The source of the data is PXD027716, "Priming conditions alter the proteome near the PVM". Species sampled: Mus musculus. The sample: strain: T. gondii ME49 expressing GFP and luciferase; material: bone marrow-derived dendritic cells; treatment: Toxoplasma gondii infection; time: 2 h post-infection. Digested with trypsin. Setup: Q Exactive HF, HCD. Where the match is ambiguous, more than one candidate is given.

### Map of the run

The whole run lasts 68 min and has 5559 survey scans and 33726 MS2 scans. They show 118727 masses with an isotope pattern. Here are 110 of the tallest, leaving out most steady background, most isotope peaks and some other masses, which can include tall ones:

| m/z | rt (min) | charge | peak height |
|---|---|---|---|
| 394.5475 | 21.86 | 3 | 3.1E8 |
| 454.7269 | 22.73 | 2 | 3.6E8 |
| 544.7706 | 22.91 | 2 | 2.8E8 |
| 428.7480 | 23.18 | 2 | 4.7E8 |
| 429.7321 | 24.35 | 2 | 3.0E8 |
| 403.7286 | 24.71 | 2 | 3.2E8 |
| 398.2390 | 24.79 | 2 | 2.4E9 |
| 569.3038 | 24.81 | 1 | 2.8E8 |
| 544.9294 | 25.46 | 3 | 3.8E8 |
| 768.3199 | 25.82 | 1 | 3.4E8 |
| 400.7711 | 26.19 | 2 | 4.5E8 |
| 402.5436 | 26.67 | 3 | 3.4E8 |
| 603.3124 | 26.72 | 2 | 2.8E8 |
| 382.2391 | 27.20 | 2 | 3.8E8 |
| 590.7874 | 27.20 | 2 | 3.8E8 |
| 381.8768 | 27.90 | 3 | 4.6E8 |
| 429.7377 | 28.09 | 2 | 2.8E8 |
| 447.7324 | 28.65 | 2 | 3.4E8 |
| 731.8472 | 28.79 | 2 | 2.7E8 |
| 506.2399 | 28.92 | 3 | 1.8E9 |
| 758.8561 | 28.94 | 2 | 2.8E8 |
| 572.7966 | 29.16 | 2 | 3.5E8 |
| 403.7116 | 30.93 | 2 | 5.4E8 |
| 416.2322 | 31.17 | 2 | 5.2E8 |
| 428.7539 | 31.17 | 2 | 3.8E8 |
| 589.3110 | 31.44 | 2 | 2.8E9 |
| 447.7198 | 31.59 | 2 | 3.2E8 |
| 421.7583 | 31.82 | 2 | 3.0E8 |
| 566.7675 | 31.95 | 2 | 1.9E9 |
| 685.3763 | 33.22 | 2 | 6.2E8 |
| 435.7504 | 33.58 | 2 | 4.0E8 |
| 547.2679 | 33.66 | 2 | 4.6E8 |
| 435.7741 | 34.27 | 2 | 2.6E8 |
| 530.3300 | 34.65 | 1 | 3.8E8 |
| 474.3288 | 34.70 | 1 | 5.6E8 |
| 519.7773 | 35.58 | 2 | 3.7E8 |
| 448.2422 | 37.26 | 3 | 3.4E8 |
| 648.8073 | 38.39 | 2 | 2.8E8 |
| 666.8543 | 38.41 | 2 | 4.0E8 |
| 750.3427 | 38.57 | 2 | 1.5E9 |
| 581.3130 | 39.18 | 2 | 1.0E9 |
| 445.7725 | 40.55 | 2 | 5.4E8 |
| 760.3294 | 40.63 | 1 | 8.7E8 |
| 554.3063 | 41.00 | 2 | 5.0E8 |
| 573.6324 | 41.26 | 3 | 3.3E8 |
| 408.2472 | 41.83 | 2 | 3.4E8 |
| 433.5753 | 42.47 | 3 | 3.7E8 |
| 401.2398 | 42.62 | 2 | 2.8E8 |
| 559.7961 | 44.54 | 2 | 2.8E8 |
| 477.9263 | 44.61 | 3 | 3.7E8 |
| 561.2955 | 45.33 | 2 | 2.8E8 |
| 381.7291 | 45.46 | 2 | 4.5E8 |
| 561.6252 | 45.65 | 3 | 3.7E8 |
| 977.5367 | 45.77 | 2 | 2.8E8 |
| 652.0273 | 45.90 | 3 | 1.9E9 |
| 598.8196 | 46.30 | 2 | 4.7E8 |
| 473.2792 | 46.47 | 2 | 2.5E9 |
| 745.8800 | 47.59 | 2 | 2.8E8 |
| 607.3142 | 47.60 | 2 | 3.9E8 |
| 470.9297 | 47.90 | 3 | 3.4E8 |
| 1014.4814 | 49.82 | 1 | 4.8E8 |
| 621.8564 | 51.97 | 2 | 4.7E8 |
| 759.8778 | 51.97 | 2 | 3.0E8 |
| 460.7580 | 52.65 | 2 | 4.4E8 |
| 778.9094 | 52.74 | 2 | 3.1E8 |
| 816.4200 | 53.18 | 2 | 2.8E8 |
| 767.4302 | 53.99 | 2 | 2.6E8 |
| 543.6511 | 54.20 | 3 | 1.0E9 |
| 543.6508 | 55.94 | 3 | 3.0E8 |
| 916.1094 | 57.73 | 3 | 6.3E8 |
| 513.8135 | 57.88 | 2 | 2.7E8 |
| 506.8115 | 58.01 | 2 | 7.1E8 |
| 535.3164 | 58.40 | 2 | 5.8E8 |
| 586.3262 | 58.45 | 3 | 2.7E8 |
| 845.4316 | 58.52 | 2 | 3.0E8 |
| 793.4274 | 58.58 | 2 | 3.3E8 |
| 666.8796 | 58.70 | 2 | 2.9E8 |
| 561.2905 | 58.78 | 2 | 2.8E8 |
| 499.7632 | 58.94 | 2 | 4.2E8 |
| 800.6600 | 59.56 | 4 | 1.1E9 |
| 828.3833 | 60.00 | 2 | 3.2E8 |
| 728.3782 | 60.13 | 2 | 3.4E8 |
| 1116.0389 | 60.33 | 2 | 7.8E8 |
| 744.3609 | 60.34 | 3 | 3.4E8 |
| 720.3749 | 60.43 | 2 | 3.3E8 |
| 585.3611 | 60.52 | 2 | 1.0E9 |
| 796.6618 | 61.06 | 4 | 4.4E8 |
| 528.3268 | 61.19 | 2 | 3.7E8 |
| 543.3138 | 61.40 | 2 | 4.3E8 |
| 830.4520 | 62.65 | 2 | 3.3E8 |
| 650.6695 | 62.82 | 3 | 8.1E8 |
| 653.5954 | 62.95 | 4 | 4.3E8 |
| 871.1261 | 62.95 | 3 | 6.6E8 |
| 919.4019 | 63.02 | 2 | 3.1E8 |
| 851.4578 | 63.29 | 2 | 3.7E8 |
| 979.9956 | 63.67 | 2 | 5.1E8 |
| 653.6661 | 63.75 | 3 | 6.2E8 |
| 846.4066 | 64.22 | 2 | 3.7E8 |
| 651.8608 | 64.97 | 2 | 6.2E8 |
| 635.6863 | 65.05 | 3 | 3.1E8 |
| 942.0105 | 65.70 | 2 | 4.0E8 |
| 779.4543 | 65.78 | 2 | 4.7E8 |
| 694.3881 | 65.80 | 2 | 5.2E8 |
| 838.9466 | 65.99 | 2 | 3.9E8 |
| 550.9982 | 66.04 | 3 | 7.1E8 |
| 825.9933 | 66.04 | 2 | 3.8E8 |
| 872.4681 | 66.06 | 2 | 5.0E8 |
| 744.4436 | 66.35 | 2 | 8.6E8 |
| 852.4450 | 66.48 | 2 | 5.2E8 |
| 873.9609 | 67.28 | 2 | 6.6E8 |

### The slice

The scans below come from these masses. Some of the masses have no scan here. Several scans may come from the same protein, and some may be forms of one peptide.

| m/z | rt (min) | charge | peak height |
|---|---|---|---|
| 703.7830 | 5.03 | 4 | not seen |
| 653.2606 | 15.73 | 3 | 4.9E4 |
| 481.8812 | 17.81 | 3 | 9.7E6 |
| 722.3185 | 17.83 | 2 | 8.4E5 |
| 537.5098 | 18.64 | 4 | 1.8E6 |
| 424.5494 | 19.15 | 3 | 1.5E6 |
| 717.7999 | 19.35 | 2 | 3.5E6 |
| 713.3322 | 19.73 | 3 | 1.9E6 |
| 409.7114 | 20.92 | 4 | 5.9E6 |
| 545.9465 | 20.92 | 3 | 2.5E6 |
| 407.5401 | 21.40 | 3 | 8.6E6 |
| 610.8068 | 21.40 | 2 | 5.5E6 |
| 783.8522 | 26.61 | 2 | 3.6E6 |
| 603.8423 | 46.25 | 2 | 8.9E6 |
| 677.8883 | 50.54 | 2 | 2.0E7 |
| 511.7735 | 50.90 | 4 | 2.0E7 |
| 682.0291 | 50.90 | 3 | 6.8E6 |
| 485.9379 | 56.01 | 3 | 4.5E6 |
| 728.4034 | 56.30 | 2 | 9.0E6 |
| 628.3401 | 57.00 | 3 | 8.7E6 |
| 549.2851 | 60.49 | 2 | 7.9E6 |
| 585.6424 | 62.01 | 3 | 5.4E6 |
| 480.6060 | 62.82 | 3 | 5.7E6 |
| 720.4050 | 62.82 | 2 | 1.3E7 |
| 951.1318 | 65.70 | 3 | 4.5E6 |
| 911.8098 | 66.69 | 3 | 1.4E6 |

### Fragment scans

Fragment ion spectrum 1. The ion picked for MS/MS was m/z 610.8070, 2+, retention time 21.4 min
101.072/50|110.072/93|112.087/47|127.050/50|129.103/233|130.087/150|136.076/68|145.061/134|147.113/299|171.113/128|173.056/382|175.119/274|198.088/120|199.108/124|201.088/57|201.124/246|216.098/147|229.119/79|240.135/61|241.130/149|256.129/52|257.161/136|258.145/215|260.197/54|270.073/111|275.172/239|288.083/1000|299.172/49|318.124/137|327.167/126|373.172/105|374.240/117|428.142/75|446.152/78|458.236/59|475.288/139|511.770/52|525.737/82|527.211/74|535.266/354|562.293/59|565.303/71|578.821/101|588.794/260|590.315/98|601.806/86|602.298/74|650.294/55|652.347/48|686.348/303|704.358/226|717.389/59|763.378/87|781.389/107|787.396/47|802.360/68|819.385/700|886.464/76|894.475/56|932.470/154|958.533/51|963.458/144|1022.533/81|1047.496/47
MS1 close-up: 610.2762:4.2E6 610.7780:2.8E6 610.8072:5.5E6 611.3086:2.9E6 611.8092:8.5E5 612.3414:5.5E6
Proposed peptides:
1) TRAELDTVC[Carbamidomethyl]R [99%]
Protein: H-2 class II histocompatibility antigen, A beta chain (H2-Ab1, P14483) (or a close relative)
Assigned peaks: 112.087 [imm(R-NH3)] | 175.119 [y1] | 241.130 [b2-NH3] | 318.124 [y2-NH3] | 458.236 [b4] | 535.266 [y4] | 601.806 [p-H2O++] | 602.298 [p-NH3++] | 650.294 [y5] | 686.348 [b6] | 763.378 [y6] | 787.396 [b7] | 886.464 [b8] | 963.458 [y8]

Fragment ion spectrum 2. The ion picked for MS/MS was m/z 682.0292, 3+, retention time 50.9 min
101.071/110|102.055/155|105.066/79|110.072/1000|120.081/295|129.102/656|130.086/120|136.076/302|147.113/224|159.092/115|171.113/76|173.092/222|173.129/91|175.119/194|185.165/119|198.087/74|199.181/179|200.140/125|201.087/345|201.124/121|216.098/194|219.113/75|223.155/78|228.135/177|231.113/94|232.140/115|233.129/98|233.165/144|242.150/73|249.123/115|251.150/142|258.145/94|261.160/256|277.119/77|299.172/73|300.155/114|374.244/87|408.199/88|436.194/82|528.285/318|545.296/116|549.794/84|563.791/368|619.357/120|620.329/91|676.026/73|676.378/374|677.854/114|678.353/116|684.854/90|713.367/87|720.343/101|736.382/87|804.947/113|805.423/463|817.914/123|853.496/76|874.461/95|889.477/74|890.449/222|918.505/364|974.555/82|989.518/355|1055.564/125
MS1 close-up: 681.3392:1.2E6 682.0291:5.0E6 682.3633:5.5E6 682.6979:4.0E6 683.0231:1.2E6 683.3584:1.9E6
Proposed peptides:
1) SGGPHGAGVLGVHLEGPFISR [90%]
Protein: N-acetylglucosamine-6-phosphate deacetylase (Amdhd2, Q8JZV7)
Assigned peaks: 102.055 [imm(E)] | 110.072 [imm(H)] | 120.081 [imm(F)] | 171.113 [int LG] | 173.129 [int IS-CO] | 175.119 [y1] | 201.124 [int IS] | 223.155 [int HL-CO] | 228.135 [int AGV] | 233.165 [int FI-CO] | 251.150 [int HL] | 261.160 [int FI] | 300.155 [int LEG] | 408.199 [a5] | 436.194 [b5] | 528.285 [y9++] | 563.791 [b13++] | 619.357 [y5] | 620.329 [b14++] | 676.026 [p-H2O+++] | 676.378 [y6] | 684.854 [b15++] | 713.367 [b16++] | 720.343 [b9] | 804.947 [y16++] | 805.423 [y7] | 890.449 [b11] | 918.505 [y8] | 989.518 [b12] | 1055.564 [y9]

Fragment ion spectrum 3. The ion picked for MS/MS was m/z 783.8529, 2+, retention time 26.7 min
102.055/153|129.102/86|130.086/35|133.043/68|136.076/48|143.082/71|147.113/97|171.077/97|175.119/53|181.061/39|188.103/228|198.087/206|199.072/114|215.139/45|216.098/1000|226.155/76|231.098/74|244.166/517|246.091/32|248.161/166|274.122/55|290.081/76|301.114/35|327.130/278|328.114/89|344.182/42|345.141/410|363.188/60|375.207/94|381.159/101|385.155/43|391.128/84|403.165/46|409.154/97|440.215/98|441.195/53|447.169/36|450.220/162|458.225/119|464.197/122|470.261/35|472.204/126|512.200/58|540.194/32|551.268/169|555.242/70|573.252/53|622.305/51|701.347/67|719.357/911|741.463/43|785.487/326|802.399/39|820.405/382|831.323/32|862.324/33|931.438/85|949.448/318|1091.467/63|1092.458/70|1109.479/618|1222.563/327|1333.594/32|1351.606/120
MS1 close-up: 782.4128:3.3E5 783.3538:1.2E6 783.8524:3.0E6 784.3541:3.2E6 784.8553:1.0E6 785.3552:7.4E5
Proposed peptides:
1) NTELC[Carbamidomethyl]ETPATSDTK [99%]
Protein: UBX domain-containing protein 4 (Ubxn4, A0A0R4J078)
Assigned peaks: 102.055 [imm(E)] | 129.102 [y1-H2O] | 130.086 [y1-NH3] | 133.043 [imm(C(cam))] | 147.113 [y1] | 188.103 [a2] | 198.087 [b2-H2O] | 199.072 [b2-NH3] | 216.098 [b2] | 231.098 [int TE] | 248.161 [y2] | 274.122 [int LC[Carbamidomethyl]] | 290.081 [int C[Carbamidomethyl]E] | 327.130 [b3-H2O] | 328.114 [b3-NH3] | 344.182 [int TEL] | 345.141 [b3] | 363.188 [y3] | 385.155 [int ELC[Carbamidomethyl]-H2O] | 391.128 [int C[Carbamidomethyl]ET] | 403.165 [int ELC[Carbamidomethyl]] | 440.215 [b4-H2O] | 441.195 [b4-NH3] | 450.220 [y4] | 458.225 [b4] | 472.204 [int PATSD] | 551.268 [y5] | 555.242 [y10++] | 573.252 [int PATSDT] | 622.305 [y6] | 701.347 [y7-H2O] | 719.357 [y7] | 802.399 [y8-H2O] | 820.405 [y8] | 831.323 [b7-NH3] | 931.438 [y9-H2O] | 949.448 [y9] | 1091.467 [y10-H2O] | 1092.458 [y10-NH3] | 1109.479 [y10] | 1222.563 [y11] | 1333.594 [y12-H2O] | 1351.606 [y12]

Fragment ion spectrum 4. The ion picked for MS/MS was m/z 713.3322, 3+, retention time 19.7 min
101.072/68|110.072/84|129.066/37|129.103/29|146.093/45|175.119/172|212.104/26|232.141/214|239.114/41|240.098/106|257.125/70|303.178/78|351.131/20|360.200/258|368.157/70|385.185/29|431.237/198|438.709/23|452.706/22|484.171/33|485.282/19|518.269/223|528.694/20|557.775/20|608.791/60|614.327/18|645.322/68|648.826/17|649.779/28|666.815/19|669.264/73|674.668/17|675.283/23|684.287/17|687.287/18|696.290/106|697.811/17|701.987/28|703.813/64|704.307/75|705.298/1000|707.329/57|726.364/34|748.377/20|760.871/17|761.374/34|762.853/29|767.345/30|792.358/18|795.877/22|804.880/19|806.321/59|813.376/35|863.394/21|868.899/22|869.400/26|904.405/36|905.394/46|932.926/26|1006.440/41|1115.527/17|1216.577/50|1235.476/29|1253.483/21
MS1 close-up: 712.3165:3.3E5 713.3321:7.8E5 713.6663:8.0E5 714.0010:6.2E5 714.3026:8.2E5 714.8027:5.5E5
Proposed peptides:
1) QQQQTGNHPITVHC[Trioxidation]SAGAGR [90%]
Protein: Receptor-type tyrosine-protein phosphatase epsilon (Ptpre, P49446)
Assigned peaks: 101.072 [a1] | 110.072 [imm(H)] | 129.066 [int AG] | 175.119 [y1] | 232.141 [y2] | 239.114 [b2-H2O] | 240.098 [b2-NH3] | 257.125 [b2] | 303.178 [y3] | 360.200 [y4] | 368.157 [b3-NH3] | 385.185 [b3] | 431.237 [y5] | 452.706 [b8-H2O++] | 518.269 [y6] | 557.775 [b10-H2O++] | 608.791 [y12++] | 669.264 [y7] | 707.329 [p-H2O+++] | 726.364 [b13-H2O++] | 762.853 [y15++] | 767.345 [b7-H2O] | 806.321 [y8] | 813.376 [y16++] | 868.899 [y17-NH3++] | 869.400 [y17-NH3++ 13C] | 904.405 [b8-H2O] | 905.394 [y9] | 932.926 [y18-NH3++] | 1006.440 [y10] | 1115.527 [b10-NH3] | 1216.577 [y12]

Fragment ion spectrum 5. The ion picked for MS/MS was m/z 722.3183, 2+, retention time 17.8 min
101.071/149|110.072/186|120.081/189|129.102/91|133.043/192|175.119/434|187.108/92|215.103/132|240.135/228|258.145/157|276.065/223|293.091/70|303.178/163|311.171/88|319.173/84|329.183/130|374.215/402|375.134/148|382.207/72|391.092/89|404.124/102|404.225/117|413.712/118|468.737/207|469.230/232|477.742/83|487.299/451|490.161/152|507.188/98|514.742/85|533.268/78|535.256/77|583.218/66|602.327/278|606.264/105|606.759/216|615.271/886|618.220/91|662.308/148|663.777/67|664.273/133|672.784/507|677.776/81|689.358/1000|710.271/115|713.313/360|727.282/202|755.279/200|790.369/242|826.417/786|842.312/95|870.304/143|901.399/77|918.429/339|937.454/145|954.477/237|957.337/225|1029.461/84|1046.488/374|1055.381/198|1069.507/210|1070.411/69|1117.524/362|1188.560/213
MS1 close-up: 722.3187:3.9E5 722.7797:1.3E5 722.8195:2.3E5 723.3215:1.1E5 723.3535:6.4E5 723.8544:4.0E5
Proposed peptides:
1) VDC[Carbamidomethyl]DQHSDIAQR [99%]
Protein: Endoplasmic reticulum resident protein 44 (Erp44, Q9D1Q6)
Assigned peaks: 101.071 [imm(Q)] | 110.072 [imm(H)] | 133.043 [imm(C(cam))] | 175.119 [y1] | 187.108 [a2] | 215.103 [b2] | 276.065 [int DC[Carbamidomethyl]] | 303.178 [y2] | 374.215 [y3] | 375.134 [b3] | 391.092 [int DC[Carbamidomethyl]D] | 404.124 [int C[Carbamidomethyl]DQ] | 413.712 [y7++] | 468.737 [y8-H2O++] | 469.230 [y8-NH3++] | 477.742 [y8++] | 487.299 [y4] | 490.161 [b4] | 535.256 [y9++] | 602.327 [y5] | 606.264 [y10-H2O++] | 606.759 [y10-NH3++] | 615.271 [y10++] | 618.220 [b5] | 663.777 [y11-H2O++] | 664.273 [y11-NH3++] | 672.784 [y11++] | 689.358 [y6] | 713.313 [p-H2O++] | 727.282 [a6] | 755.279 [b6] | 826.417 [y7] | 842.312 [b7] | 937.454 [y8-NH3] | 954.477 [y8] | 957.337 [b8] | 1069.507 [y9]

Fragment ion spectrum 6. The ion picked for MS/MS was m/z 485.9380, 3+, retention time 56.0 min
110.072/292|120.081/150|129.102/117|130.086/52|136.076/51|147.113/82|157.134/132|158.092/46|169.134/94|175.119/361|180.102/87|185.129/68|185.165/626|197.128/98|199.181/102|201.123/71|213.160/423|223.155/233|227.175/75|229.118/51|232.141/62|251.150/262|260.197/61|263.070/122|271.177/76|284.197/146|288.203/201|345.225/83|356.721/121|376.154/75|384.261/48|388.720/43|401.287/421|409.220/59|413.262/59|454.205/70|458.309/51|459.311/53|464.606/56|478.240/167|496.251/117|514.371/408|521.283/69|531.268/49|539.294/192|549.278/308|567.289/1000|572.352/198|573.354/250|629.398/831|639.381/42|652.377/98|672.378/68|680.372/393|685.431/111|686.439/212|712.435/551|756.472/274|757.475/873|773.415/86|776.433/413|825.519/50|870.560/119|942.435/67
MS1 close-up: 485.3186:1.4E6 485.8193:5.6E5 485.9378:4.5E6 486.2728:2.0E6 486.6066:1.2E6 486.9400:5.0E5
Proposed peptides:
1) HIGTSAIM[Oxidation]DLLLR [98%]
Protein: Serine/threonine-protein phosphatase 6 regulatory subunit 3 (Ppp6r3, Q922D4) (or a close relative)
Assigned peaks: 110.072 [imm(H)] | 157.134 [int AI-CO] | 158.092 [y1-NH3] | 175.119 [y1] | 185.129 [int AI] | 199.181 [int LL-CO] | 201.123 [int DL-CO] | 223.155 [a2] | 227.175 [int LL] | 229.118 [int DL] | 251.150 [b2] | 263.070 [int M[Oxidation]D] | 271.177 [y2-NH3] | 288.203 [y2] | 356.721 [y6-CH4SO++] | 376.154 [int IM[Oxidation]D] | 384.261 [y3-NH3] | 388.720 [y6++] | 401.287 [y3] | 409.220 [b4] | 464.606 [p-CH4SO+++] | 478.240 [b5-H2O] | 496.251 [b5] | 514.371 [y4] | 539.294 [a6] | 549.278 [b6-H2O] | 567.289 [b6] | 629.398 [y5] | 652.377 [a7] | 680.372 [b7] | 712.435 [y6-CH4SO] | 776.433 [y6] | 825.519 [y7-CH4SO] | 942.435 [b9]
Likely co-fragmented peptide: VLAINILGR [z=2] - 213.160 [b2] | 232.141 [y2] | 284.197 [b3] | 345.225 [y3] | 458.309 [y4] | 572.352 [y5] | 685.431 [y6] | 756.472 [y7]

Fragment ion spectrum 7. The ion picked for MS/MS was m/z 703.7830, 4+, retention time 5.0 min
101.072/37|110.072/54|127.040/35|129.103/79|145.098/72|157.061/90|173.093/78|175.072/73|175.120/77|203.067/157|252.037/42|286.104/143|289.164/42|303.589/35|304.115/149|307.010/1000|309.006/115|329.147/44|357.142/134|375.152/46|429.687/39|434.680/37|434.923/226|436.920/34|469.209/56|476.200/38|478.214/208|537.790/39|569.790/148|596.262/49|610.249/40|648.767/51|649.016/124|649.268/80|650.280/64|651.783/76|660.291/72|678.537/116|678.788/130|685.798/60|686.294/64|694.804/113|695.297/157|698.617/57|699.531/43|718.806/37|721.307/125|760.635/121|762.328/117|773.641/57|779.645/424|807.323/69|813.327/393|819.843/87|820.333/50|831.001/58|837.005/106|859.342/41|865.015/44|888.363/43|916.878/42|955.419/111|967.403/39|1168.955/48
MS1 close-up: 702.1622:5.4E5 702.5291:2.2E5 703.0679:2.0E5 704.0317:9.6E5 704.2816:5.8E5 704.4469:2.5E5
Proposed peptides:
1) SDTATGGEC[Carbamidomethyl]TGHDSHSQEPHGC[Carbamidomethyl]SNQR [99%]
Protein: UBX domain-containing protein 4 (Ubxn4, A0A0R4J078)
Assigned peaks: 101.072 [imm(Q)] | 110.072 [imm(H)] | 145.098 [int TA-CO] | 173.093 [int TA] | 175.072 [a2] | 175.120 [y1] | 203.067 [b2] | 286.104 [b3-H2O] | 304.115 [b3] | 357.142 [b4-H2O] | 375.152 [b4] | 429.687 [y7++] | 469.209 [y8-H2O++] | 476.200 [b5] | 478.214 [y8++] | 650.280 [y11++] | 698.617 [y18+++] | 699.531 [p-NH3++++] | 718.806 [y12++] | 721.307 [y6] | 760.635 [y20+++] | 762.328 [y13++] | 779.645 [y21+++] | 813.327 [y22+++] | 819.843 [y14++] | 837.005 [y23+++] | 888.363 [y15++] | 916.878 [y16++] | 955.419 [y8] | 967.403 [y17++] | 1168.955 [y21++]

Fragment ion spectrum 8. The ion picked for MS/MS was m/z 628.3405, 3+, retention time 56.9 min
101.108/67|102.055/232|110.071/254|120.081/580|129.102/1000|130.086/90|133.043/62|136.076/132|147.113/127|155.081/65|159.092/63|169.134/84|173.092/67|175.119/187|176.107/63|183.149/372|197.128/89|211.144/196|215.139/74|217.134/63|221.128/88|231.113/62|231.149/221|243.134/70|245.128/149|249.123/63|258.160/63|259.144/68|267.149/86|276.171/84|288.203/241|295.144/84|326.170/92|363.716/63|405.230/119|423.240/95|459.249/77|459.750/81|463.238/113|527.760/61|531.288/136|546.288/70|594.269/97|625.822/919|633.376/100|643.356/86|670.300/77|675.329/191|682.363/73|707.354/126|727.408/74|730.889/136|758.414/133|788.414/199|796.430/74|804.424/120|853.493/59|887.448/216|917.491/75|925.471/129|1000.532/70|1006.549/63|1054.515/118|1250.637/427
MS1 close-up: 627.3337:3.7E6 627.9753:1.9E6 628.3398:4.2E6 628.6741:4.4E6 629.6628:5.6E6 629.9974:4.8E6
Proposed peptides:
1) KFFPIPVEHLEEEIR [99%]
Protein: Receptor-type tyrosine-protein phosphatase epsilon (Ptpre, P49446)
Assigned peaks: 101.108 [a1] | 102.055 [imm(E)] | 110.071 [imm(H)] | 120.081 [imm(F)] | 169.134 [int PV-CO] | 175.119 [y1] | 183.149 [int PI-CO] | 197.128 [int PV] | 211.144 [int PI] | 215.139 [int LE-CO] | 217.134 [int FP-CO] | 243.134 [int LE] | 245.128 [int FP] | 258.160 [b2-H2O] | 259.144 [b2-NH3] | 267.149 [int FF-CO] | 276.171 [b2] | 288.203 [y2] | 295.144 [int FF] | 326.170 [int PVE] | 405.230 [b3-H2O] | 423.240 [b3] | 463.238 [y7++] | 527.760 [y8++] | 546.288 [y4] | 625.822 [y10++] | 633.376 [b5] | 675.329 [y5] | 682.363 [y11++] | 730.889 [y12++] | 788.414 [y6] | 804.424 [y13++] | 925.471 [y7] | 1054.515 [y8] | 1250.637 [y10]

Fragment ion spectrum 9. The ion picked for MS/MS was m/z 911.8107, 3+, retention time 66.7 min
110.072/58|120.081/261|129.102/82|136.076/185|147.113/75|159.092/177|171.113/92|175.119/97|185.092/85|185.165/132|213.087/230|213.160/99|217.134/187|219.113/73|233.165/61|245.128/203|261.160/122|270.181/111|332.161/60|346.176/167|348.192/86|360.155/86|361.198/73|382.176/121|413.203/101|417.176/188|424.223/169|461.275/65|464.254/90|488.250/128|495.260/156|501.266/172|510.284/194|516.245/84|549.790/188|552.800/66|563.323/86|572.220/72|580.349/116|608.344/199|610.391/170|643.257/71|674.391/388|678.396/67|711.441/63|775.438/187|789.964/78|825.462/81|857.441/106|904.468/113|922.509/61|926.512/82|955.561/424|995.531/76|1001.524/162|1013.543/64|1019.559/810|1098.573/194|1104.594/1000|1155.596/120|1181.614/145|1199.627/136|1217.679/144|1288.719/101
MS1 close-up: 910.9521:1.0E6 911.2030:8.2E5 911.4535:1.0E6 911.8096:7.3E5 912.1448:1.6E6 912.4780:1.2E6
Proposed peptides:
1) LVSQLHFTSWPDFGVPFTPIGM[Oxidation]LK [99%]
Protein: Receptor-type tyrosine-protein phosphatase epsilon (Ptpre, P49446)
Assigned peaks: 110.072 [imm(H)] | 120.081 [imm(F)] | 129.102 [y1-H2O] | 147.113 [y1] | 159.092 [imm(W)] | 185.165 [a2] | 213.160 [b2] | 346.176 [int PFT] | 360.155 [int PDF] | 417.176 [int PDFG] | 464.254 [y4] | 510.284 [y9++] | 516.245 [int PDFGV] | 610.391 [y6-CH4SO] | 674.391 [y6] | 678.396 [b6] | 711.441 [y7-CH4SO] | 775.438 [y7] | 825.462 [b7] | 922.509 [y8] | 926.512 [b8] | 955.561 [y9-CH4SO] | 995.531 [b9-H2O] | 1013.543 [b9] | 1019.559 [y9] | 1181.614 [b10-H2O] | 1199.627 [b10]
Likely co-fragmented peptide: FAYAPSALEGSPSLDAGPPPFGLEWR [z=3] - 175.119 [y1] | 219.113 [b2] | 361.198 [y2] | 382.176 [b3] | 904.468 [y7] | 1001.524 [y8] | 1098.573 [y9] | 1155.596 [y10]

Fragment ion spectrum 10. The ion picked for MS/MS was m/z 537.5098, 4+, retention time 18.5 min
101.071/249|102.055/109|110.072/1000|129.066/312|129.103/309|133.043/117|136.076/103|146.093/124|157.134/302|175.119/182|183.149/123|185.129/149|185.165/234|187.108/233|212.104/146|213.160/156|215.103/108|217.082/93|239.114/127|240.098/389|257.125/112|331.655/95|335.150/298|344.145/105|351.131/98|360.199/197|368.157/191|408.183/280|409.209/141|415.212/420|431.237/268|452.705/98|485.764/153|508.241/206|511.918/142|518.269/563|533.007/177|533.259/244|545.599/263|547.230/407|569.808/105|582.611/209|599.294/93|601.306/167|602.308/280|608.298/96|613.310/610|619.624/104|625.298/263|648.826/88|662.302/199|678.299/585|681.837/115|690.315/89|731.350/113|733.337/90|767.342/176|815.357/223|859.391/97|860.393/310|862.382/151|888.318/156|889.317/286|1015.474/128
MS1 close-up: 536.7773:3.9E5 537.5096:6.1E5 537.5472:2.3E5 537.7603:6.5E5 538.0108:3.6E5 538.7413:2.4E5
Relative to scan 4, this peptide measures about 9.04 Da heavier. Shared peaks include scan 4's b2, y1, y4, y5 and y6. Shifted by that mass, divided by the ion's charge: scan 4's y7 to 678.299, y8 to 815.357, y10 to 1015.474, y12++ to 613.310.
Proposed peptides:
1) QQQQTGNHPITVHC[Carbamidomethyl]SAGAGR [99%]
Protein: Receptor-type tyrosine-protein phosphatase epsilon (Ptpre, P49446)
Assigned peaks: 101.071 [a1] | 110.072 [imm(H)] | 129.066 [int AG] | 133.043 [imm(C(cam))] | 175.119 [y1] | 239.114 [b2-H2O] | 240.098 [b2-NH3] | 257.125 [b2] | 360.199 [y4] | 368.157 [b3-NH3] | 408.183 [y8++] | 409.209 [y12+++] | 431.237 [y5] | 452.705 [b8-H2O++] | 508.241 [y10++] | 511.918 [y15+++] | 518.269 [y6] | 533.007 [p-H2O++++] | 533.259 [p-NH3++++] | 545.599 [y16+++] | 608.298 [b11-H2O++] | 613.310 [y12++] | 678.299 [y7] | 681.837 [y13++] | 767.342 [b7-H2O] | 815.357 [y8] | 1015.474 [y10]

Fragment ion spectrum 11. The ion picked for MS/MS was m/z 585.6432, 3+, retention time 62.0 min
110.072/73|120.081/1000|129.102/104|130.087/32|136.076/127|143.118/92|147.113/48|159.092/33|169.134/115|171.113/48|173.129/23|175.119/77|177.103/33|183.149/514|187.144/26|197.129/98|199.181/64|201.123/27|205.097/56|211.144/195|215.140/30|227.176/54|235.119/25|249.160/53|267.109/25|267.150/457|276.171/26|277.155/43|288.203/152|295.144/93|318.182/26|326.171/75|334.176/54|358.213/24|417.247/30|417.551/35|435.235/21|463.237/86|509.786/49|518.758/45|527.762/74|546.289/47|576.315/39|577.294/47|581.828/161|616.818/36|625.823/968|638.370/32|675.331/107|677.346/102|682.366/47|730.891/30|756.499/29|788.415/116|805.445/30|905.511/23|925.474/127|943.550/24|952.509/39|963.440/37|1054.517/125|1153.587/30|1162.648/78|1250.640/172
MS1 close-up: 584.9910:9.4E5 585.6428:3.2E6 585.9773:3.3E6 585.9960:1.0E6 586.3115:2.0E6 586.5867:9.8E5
Relative to scan 8, this peptide measures about 128.09 Da lighter. Recurring here: scan 8's y7, y7++, y8, y8++, y10, y10++, y11++ and y12++. Shifted by that mass: that scan's b3 to 295.144 (b2 here).
Proposed peptides:
1) FFPIPVEHLEEEIR [99%]
Protein: Receptor-type tyrosine-protein phosphatase epsilon (Ptpre, P49446)
Assigned peaks: 110.072 [imm(H)] | 120.081 [imm(F)] | 169.134 [int PV-CO] | 175.119 [y1] | 183.149 [int PI-CO] | 197.129 [int PV] | 211.144 [int PI] | 267.109 [int EH] | 267.150 [a2] | 288.203 [y2] | 295.144 [b2] | 326.171 [int PVE] | 358.213 [int FPI] | 417.247 [y3] | 463.237 [y7++] | 518.758 [y8-H2O++] | 527.762 [y8++] | 546.289 [y4] | 576.315 [int PVEHL] | 577.294 [y9++] | 616.818 [y10-H2O++] | 625.823 [y10++] | 675.331 [y5] | 682.366 [y11++] | 730.891 [y12++] | 788.415 [y6] | 925.474 [y7] | 1054.517 [y8] | 1153.587 [y9] | 1250.640 [y10]

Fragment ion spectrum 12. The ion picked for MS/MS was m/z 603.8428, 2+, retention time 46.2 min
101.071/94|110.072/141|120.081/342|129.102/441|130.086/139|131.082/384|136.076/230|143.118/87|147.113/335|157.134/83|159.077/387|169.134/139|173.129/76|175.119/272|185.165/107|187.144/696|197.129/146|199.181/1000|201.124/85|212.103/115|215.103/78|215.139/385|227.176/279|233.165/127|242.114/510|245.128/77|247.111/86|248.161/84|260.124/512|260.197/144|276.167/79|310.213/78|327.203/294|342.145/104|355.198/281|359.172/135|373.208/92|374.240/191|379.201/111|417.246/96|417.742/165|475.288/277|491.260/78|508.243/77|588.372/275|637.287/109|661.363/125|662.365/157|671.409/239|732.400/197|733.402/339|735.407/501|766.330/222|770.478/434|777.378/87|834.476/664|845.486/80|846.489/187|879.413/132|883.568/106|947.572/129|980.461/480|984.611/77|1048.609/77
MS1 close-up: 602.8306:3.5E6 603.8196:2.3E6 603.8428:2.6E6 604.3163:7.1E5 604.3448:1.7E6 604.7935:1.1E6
Proposed peptides:
1) SATIVM[Oxidation]LTNLK [99%]
Protein: Receptor-type tyrosine-protein phosphatase epsilon (Ptpre, P49446)
Assigned peaks: 129.102 [y1-H2O] | 130.086 [y1-NH3] | 131.082 [a2] | 147.113 [y1] | 159.077 [b2] | 242.114 [b3-H2O] | 260.124 [b3] | 260.197 [y2] | 355.198 [b4-H2O] | 373.208 [b4] | 374.240 [y3] | 417.742 [y7++] | 475.288 [y4] | 588.372 [y5] | 671.409 [y6-CH4SO] | 732.400 [b7] | 735.407 [y6] | 770.478 [y7-CH4SO] | 834.476 [y7] | 883.568 [y8-CH4SO] | 984.611 [y9-CH4SO] | 1048.609 [y9]
Likely co-fragmented peptide: LITLEEEMTK [z=2] - 227.176 [b2] | 248.161 [y2] | 379.201 [y3] | 508.243 [y4] | 637.287 [y5] | 766.330 [y6] | 879.413 [y7] | 980.461 [y8]

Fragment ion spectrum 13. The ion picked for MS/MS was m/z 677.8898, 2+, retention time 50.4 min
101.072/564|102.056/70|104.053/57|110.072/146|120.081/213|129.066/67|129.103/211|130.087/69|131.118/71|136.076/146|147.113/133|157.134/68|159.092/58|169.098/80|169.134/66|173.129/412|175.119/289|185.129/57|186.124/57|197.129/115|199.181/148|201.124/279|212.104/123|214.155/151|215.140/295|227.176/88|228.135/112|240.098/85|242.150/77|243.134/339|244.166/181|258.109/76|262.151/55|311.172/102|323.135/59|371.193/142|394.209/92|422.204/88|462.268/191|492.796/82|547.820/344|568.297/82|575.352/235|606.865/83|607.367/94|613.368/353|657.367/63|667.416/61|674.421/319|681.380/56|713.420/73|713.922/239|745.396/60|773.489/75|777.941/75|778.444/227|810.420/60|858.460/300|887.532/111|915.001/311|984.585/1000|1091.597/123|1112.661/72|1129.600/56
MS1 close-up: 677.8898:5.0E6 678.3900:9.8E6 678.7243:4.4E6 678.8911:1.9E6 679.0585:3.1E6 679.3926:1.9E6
Proposed peptides:
1) LEQPNVVISLSR [99%]
Protein: H-2 class II histocompatibility antigen, A beta chain (H2-Ab1, P14483) (or a close relative)
Assigned peaks: 101.072 [imm(Q)] | 102.056 [imm(E)] | 175.119 [y1] | 215.140 [a2] | 243.134 [b2] | 262.151 [y2] | 311.172 [int PNV] | 371.193 [b3] | 462.268 [y4] | 492.796 [y9++] | 547.820 [y10-H2O++] | 575.352 [y5] | 674.421 [y6] | 773.489 [y7] | 887.532 [y8] | 984.585 [y9]
Likely co-fragmented peptide: KISSVQSIVPALEIANAHR [z=3] - 568.297 [y5] | 681.380 [y6] | 810.420 [y7] | 1091.597 [y10]

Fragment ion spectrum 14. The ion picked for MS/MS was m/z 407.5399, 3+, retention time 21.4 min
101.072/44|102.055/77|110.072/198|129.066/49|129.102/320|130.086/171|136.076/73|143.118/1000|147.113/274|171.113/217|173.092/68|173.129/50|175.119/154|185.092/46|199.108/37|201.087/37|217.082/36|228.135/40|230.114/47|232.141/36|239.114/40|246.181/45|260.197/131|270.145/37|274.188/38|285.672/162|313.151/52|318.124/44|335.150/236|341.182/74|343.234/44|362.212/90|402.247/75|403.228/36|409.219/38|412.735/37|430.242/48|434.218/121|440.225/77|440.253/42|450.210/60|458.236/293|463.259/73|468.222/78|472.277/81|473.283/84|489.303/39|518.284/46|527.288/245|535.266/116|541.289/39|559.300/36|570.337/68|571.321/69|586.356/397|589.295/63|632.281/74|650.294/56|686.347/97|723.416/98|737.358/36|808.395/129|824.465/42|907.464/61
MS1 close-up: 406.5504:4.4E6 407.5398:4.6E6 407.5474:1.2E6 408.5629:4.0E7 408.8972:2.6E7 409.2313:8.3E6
Same neutral mass as scan 1, at another charge and at about the same time. The peaks in common include scan 1's b4, b6, y1, y4 and y5.
Proposed peptides:
1) TRAELDTVC[Carbamidomethyl]R [99%]
Protein: H-2 class II histocompatibility antigen, A beta chain (H2-Ab1, P14483) (or a close relative)
Assigned peaks: 102.055 [imm(E)] | 175.119 [y1] | 318.124 [y2-NH3] | 335.150 [y2] | 430.242 [a4] | 434.218 [y3] | 440.225 [b4-H2O] | 458.236 [b4] | 535.266 [y4] | 571.321 [b5] | 632.281 [y5-H2O] | 650.294 [y5] | 686.347 [b6]

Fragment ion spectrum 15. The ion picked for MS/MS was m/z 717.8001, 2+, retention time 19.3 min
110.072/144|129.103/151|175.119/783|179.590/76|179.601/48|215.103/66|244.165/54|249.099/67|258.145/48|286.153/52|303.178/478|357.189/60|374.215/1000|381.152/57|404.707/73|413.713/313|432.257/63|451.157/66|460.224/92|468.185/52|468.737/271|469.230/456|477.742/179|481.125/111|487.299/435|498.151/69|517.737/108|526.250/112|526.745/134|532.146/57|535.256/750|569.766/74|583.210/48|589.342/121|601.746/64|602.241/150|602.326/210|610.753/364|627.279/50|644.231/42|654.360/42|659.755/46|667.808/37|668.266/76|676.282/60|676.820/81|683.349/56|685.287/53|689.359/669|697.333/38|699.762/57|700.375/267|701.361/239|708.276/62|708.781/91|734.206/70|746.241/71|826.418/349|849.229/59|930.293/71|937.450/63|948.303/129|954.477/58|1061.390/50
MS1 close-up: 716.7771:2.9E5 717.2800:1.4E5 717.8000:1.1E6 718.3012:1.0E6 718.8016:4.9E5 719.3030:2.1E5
Compared with scan 5, this peptide measures about 9.04 Da lighter. Recurring here: that scan's y4, y5, y6, y7, y7++, y8, y8++ and y9++. Shifted by that mass, divided by the ion's charge: that scan's b4 to 481.125, b6 to 746.241, b8 to 948.303, y10++ to 610.753, y11++ to 668.266.
Proposed peptides:
1) VDC[Trioxidation]DQHSDIAQR [90%]
Protein: Endoplasmic reticulum resident protein 44 (Erp44, Q9D1Q6)
Assigned peaks: 110.072 [imm(H)] | 175.119 [y1] | 215.103 [b2] | 286.153 [y2-NH3] | 303.178 [y2] | 357.189 [y3-NH3] | 374.215 [y3] | 381.152 [int DQH] | 404.707 [y7-H2O++] | 413.713 [y7++] | 468.185 [int DQHS] | 468.737 [y8-H2O++] | 469.230 [y8-NH3++] | 477.742 [y8++] | 481.125 [b4] | 487.299 [y4] | 526.250 [y9-H2O++] | 526.745 [y9-NH3++] | 532.146 [int C[Trioxidation]DQH] | 535.256 [y9++] | 601.746 [y10-H2O++] | 602.241 [y10-NH3++] | 602.326 [y5] | 610.753 [y10++] | 659.755 [y11-NH3++] | 668.266 [y11++] | 689.359 [y6] | 746.241 [b6] | 826.418 [y7] | 930.293 [b8-H2O] | 937.450 [y8-NH3] | 948.303 [b8] | 954.477 [y8] | 1061.390 [b9]

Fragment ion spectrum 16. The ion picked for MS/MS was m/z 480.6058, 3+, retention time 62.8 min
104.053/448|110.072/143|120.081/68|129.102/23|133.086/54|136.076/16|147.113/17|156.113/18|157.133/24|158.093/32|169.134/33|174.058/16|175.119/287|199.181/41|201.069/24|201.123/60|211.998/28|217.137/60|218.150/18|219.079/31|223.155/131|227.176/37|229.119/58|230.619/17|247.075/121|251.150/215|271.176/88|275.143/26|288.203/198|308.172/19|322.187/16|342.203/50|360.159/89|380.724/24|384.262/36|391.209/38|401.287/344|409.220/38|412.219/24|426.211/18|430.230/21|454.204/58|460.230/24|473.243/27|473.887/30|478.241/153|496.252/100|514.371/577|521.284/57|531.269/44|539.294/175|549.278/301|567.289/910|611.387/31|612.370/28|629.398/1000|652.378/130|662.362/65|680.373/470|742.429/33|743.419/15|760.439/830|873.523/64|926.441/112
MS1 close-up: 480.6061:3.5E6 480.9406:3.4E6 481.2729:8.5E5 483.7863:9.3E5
Compared with scan 6, the neutral mass is about 16.00 Da lighter. The peaks in common include scan 6's b5, b6, b7, y1, y2, y3, y4 and y5. Moved by the same mass, divided by the ion's charge: that scan's b9 to 926.441, y6 to 760.439, y6++ to 380.724.
Proposed peptides:
1) HIGTSAIMDLLLR [98%]
Protein: Serine/threonine-protein phosphatase 6 regulatory subunit 3 (Ppp6r3, Q922D4) (or a close relative)
Assigned peaks: 104.053 [imm(M)] | 110.072 [imm(H)] | 158.093 [y1-NH3] | 175.119 [y1] | 199.181 [int LL-CO] | 201.123 [int DL-CO] | 219.079 [int MD-CO] | 223.155 [a2] | 227.176 [int LL] | 229.119 [int DL] | 247.075 [int MD] | 251.150 [b2] | 271.176 [y2-NH3] | 275.143 [b6-H2O++] | 288.203 [y2] | 308.172 [b3] | 342.203 [int DLL] | 360.159 [int IMD] | 380.724 [y6++] | 384.262 [y3-NH3] | 391.209 [b4-H2O] | 401.287 [y3] | 409.220 [b4] | 473.243 [int IMDL] | 478.241 [b5-H2O] | 496.252 [b5] | 514.371 [y4] | 539.294 [a6] | 549.278 [b6-H2O] | 567.289 [b6] | 611.387 [y5-H2O] | 612.370 [y5-NH3] | 629.398 [y5] | 652.378 [a7] | 662.362 [b7-H2O] | 680.373 [b7] | 742.429 [y6-H2O] | 743.419 [y6-NH3] | 760.439 [y6] | 873.523 [y7] | 926.441 [b9]

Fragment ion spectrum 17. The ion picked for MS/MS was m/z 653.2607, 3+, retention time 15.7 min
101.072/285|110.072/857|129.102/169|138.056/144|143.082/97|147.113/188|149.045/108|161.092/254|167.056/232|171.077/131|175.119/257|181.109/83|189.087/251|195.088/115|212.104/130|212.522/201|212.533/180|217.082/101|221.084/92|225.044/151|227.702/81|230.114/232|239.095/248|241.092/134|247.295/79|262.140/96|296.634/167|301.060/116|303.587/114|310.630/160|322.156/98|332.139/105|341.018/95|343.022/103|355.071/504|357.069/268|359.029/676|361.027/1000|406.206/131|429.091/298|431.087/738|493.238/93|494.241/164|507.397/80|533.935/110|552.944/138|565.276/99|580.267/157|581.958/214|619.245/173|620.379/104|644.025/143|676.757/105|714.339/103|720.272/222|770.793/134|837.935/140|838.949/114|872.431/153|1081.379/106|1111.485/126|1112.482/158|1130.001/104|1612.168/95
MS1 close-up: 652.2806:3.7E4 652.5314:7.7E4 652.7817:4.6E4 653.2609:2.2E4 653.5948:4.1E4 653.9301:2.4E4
Proposed peptides:
1) STQTTSDGVC[Carbamidomethyl]QSM[Oxidation]C[Carbamidomethyl]HDK [99%]
Protein: Zinc finger MYND domain-containing protein 11 (Zmynd11, Q8R5C8)
Assigned peaks: 101.072 [imm(Q)] | 110.072 [imm(H)] | 129.102 [y1-H2O] | 147.113 [y1] | 161.092 [a2] | 171.077 [b2-H2O] | 189.087 [b2] | 262.140 [y2] | 619.245 [y10++] | 676.757 [y11++] | 720.272 [y12++] | 770.793 [y13++] | 1081.379 [y8]

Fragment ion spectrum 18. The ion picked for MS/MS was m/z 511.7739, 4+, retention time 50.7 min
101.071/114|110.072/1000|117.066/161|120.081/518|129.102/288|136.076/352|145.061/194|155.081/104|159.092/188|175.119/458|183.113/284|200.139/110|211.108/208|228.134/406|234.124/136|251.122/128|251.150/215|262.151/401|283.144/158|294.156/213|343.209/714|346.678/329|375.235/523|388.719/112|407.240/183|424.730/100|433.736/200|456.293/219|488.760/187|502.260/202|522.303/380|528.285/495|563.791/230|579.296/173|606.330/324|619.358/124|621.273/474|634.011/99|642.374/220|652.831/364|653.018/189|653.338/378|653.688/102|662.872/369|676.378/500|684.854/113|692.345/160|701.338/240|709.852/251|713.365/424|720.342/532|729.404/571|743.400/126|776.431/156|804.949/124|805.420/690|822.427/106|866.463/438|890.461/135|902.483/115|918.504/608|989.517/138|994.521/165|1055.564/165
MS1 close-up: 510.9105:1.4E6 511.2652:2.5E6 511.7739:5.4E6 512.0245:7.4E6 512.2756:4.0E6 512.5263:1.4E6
The same neutral mass as scan 2, at another charge and at about the same time. Recurring here: scan 2's y1, y5, y6, y7, y8, y9, y9++ and y16++.
Proposed peptides:
1) SGGPHGAGVLGVHLEGPFISR [99%]
Protein: N-acetylglucosamine-6-phosphate deacetylase (Amdhd2, Q8JZV7)
Assigned peaks: 110.072 [imm(H)] | 117.066 [a2] | 120.081 [imm(F)] | 145.061 [b2] | 155.081 [int GP] | 175.119 [y1] | 251.150 [int HL] | 262.151 [y2] | 294.156 [int GVH] | 375.235 [y3] | 407.240 [int LGVH] | 522.303 [y4] | 528.285 [y9++] | 563.791 [b13++] | 606.330 [y11++] | 619.358 [y5] | 621.273 [b8] | 634.011 [y19+++] | 653.018 [y20+++] | 662.872 [y12++] | 676.378 [y6] | 684.854 [b15++] | 692.345 [a9] | 713.365 [b16++] | 720.342 [b9] | 776.431 [y15++] | 804.949 [y16++] | 805.420 [y7] | 918.504 [y8] | 989.517 [b12] | 1055.564 [y9]
Likely co-fragmented peptide: LNFYQHSWLPAR [z=3] - 228.134 [b2] | 343.209 [y3] | 456.293 [y4] | 642.374 [y5] | 729.404 [y6] | 866.463 [y7] | 994.521 [y8]

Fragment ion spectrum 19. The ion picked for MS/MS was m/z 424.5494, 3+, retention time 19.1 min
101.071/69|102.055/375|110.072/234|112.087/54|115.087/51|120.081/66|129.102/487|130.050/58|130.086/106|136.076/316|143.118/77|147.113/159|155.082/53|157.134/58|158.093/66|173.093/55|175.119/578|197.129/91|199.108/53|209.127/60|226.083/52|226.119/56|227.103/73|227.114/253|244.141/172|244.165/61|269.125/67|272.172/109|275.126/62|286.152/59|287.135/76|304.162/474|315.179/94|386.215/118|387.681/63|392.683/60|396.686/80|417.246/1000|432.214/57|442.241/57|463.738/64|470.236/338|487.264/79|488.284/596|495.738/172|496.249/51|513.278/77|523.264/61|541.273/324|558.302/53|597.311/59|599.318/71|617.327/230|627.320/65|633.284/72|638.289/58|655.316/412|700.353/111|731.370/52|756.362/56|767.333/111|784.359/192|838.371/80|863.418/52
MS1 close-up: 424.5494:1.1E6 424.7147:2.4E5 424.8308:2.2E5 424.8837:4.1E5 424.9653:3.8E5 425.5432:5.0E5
Proposed peptides:
1) AQAQAQDAELAR [50%]
Protein: NEDD4-binding protein 3 (N4bp3, Q8C7U1), if the peptide is right
Assigned peaks: 101.071 [imm(Q)] | 102.055 [imm(E)] | 112.087 [imm(R-NH3)] | 158.093 [y1-NH3] | 175.119 [y1] | 442.241 [a5] | 470.236 [b5] | 488.284 [y4] | 756.362 [a8] | 767.333 [b8-NH3] | 784.359 [b8]

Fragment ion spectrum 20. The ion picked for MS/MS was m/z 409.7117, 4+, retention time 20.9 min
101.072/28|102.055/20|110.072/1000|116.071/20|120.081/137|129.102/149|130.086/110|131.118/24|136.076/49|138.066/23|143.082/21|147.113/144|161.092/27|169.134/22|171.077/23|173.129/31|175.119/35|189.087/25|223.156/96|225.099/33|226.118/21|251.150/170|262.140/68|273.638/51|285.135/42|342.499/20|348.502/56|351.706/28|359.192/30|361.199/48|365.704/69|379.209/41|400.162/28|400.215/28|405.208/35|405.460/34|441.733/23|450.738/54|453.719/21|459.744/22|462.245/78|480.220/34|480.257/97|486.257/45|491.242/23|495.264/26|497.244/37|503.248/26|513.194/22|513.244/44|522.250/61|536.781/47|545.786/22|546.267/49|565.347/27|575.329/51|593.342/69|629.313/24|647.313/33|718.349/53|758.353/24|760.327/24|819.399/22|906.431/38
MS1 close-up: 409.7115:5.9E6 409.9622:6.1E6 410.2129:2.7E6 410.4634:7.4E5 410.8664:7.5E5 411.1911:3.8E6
Proposed peptides:
1) HLQTLHSTATHFDK [99%]
Protein: Receptor-type tyrosine-protein phosphatase epsilon (Ptpre, P49446)
Assigned peaks: 101.072 [imm(Q)] | 110.072 [imm(H)] | 120.081 [imm(F)] | 129.102 [y1-H2O] | 130.086 [y1-NH3] | 147.113 [y1] | 161.092 [int ST-CO] | 171.077 [int ST-H2O] | 189.087 [int ST] | 223.156 [a2] | 225.099 [int HS] | 251.150 [b2] | 262.140 [y2] | 273.638 [y4++] | 285.135 [int HF] | 348.502 [y9+++] | 361.199 [b3-H2O] | 365.704 [b6++] | 379.209 [b3] | 400.162 [int HFD] | 400.215 [b7-H2O++] | 405.208 [p-H2O++++] | 405.460 [p-NH3++++] | 450.738 [b8-H2O++] | 453.719 [y8++] | 459.744 [b8++] | 462.245 [b4-H2O] | 480.257 [b4] | 486.257 [b9-H2O++] | 495.264 [b9++] | 497.244 [b13+++] | 513.244 [y9-H2O++] | 522.250 [y9++] | 536.781 [b10-H2O++] | 545.786 [b10++] | 546.267 [y4] | 565.347 [a5] | 575.329 [b5-H2O] | 593.342 [b5] | 629.313 [y11++] | 647.313 [y5] | 718.349 [y6] | 819.399 [y7] | 906.431 [y8]

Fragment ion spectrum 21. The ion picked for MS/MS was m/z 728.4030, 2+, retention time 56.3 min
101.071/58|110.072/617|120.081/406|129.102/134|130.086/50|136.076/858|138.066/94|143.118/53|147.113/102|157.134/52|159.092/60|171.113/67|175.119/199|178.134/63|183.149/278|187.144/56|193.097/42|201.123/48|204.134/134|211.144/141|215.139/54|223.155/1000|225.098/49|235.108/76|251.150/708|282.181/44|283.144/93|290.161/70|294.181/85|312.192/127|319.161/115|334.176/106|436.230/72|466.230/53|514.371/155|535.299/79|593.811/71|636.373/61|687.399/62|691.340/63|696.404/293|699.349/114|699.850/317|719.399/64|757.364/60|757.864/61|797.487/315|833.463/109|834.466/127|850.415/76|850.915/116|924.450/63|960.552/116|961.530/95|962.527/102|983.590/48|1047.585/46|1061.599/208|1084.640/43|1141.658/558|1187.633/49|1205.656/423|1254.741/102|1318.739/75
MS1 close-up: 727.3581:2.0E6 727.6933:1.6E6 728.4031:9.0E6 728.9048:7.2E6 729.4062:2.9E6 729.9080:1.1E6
The same neutral mass as scan 6, at another charge and at about the same time. Shared peaks include that scan's b2, y1 and y4.
Proposed peptides:
1) HIGTSAIM[Oxidation]DLLLR [98%]
Protein: Serine/threonine-protein phosphatase 6 regulatory subunit 3 (Ppp6r3, Q922D4) (or a close relative)
Assigned peaks: 110.072 [imm(H)] | 175.119 [y1] | 223.155 [a2] | 251.150 [b2] | 290.161 [b3-H2O] | 514.371 [y4] | 696.404 [p-CH4SO++] | 719.399 [p-H2O++] | 960.552 [y8] | 983.590 [y9-CH4SO] | 1047.585 [y9] | 1084.640 [y10-CH4SO] | 1141.658 [y11-CH4SO] | 1205.656 [y11] | 1254.741 [y12-CH4SO] | 1318.739 [y12]
Likely co-fragmented peptide: LGYFSVDPDSHQGQIVFNR [z=3] - 171.113 [b2] | 334.176 [b3] | 436.230 [y3] | 535.299 [y4] | 833.463 [y7]

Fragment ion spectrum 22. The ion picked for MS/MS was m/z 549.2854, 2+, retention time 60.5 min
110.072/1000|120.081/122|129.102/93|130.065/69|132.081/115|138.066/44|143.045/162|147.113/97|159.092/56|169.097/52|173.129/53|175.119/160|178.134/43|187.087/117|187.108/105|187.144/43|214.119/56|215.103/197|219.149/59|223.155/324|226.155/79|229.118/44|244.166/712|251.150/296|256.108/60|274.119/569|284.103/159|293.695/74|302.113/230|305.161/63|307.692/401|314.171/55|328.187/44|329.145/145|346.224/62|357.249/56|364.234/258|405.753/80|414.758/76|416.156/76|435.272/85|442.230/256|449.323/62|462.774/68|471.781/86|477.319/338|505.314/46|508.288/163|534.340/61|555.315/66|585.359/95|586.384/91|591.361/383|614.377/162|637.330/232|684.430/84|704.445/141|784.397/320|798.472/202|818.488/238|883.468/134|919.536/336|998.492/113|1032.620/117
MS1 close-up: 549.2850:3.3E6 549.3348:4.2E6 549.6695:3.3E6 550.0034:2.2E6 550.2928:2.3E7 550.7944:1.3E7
Proposed peptides:
1) VDVFEFVSR [99%]
Protein: Receptor-type tyrosine-protein phosphatase epsilon (Ptpre, P49446)
Assigned peaks: 120.081 [imm(F)] | 175.119 [y1] | 187.108 [a2] | 215.103 [b2] | 314.171 [b3] | 508.288 [y4] | 637.330 [y5] | 784.397 [y6] | 883.468 [y7] | 998.492 [y8]
Likely co-fragmented peptide: HILLHLTNLGVLFR [z=3] - 251.150 [b2] | 364.234 [b3] | 435.272 [y3] | 477.319 [b4] | 534.340 [y4] | 591.361 [y5] | 614.377 [b5] | 704.445 [y6] | 818.488 [y7] | 919.536 [y8] | 1032.620 [y9]

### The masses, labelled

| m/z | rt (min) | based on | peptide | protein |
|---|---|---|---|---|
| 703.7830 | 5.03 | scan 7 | SDTATGGEC[Carbamidomethyl]TGHDSHSQEPHGC[Carbamidomethyl]SNQR | Ubxn4 |
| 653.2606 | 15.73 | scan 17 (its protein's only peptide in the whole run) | STQTTSDGVC[Carbamidomethyl]QSM[Oxidation]C[Carbamidomethyl]HDK | Zmynd11 (rests on one peptide) |
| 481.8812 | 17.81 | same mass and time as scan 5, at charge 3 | VDC[Carbamidomethyl]DQHSDIAQR | Erp44 |
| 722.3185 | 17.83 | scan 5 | VDC[Carbamidomethyl]DQHSDIAQR | Erp44 |
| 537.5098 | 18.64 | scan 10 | QQQQTGNHPITVHC[Carbamidomethyl]SAGAGR | Ptpre |
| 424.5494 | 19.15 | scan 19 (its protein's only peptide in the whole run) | AQAQAQDAELAR (uncertain) | N4bp3, if the peptide is right (rests on one peptide) |
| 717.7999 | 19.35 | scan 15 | VDC[Trioxidation]DQHSDIAQR | Erp44 |
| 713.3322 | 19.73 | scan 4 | QQQQTGNHPITVHC[Trioxidation]SAGAGR | Ptpre |
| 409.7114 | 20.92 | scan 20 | HLQTLHSTATHFDK | Ptpre |
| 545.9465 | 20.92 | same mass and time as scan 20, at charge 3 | HLQTLHSTATHFDK | Ptpre |
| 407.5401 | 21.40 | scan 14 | TRAELDTVC[Carbamidomethyl]R | H2-Ab1 (or a close relative) |
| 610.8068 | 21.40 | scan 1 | TRAELDTVC[Carbamidomethyl]R | H2-Ab1 (or a close relative) |
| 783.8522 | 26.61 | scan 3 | NTELC[Carbamidomethyl]ETPATSDTK | Ubxn4 |
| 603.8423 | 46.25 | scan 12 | SATIVM[Oxidation]LTNLK | Ptpre |
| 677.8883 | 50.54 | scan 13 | LEQPNVVISLSR | H2-Ab1 (or a close relative) |
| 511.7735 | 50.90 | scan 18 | SGGPHGAGVLGVHLEGPFISR | Amdhd2 |
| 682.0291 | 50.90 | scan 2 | SGGPHGAGVLGVHLEGPFISR | Amdhd2 |
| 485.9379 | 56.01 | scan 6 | HIGTSAIM[Oxidation]DLLLR | Ppp6r3 (or a close relative) |
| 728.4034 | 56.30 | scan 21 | HIGTSAIM[Oxidation]DLLLR | Ppp6r3 (or a close relative) |
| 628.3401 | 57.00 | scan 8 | KFFPIPVEHLEEEIR | Ptpre |
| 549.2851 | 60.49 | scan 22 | VDVFEFVSR | Ptpre |
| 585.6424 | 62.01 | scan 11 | FFPIPVEHLEEEIR | Ptpre |
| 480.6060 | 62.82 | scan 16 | HIGTSAIMDLLLR | Ppp6r3 (or a close relative) |
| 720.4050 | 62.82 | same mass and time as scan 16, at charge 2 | HIGTSAIMDLLLR | Ppp6r3 (or a close relative) |
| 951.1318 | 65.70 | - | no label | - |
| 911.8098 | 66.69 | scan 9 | LVSQLHFTSWPDFGVPFTPIGM[Oxidation]LK | Ptpre |

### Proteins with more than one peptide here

- Scans 1, 13 and 14: 2 peptides of H-2 class II histocompatibility antigen, A beta chain (H2-Ab1, P14483). These scans cover residues 98-107 and 122-133 of its 265 residues. Each could also come from a close relative.
- Scans 3 and 7: 2 peptides of UBX domain-containing protein 4 (Ubxn4, A0A0R4J078). These scans cover residues 150-189 of its 506 residues.
- Scans 4, 8, 9, 10, 11, 12, 20 and 22: 7 peptides of Receptor-type tyrosine-protein phosphatase epsilon (Ptpre, P49446). These scans cover residues 110-124, 226-236, 291-314, 360-368, 409-422 and 616-635 of its 699 residues.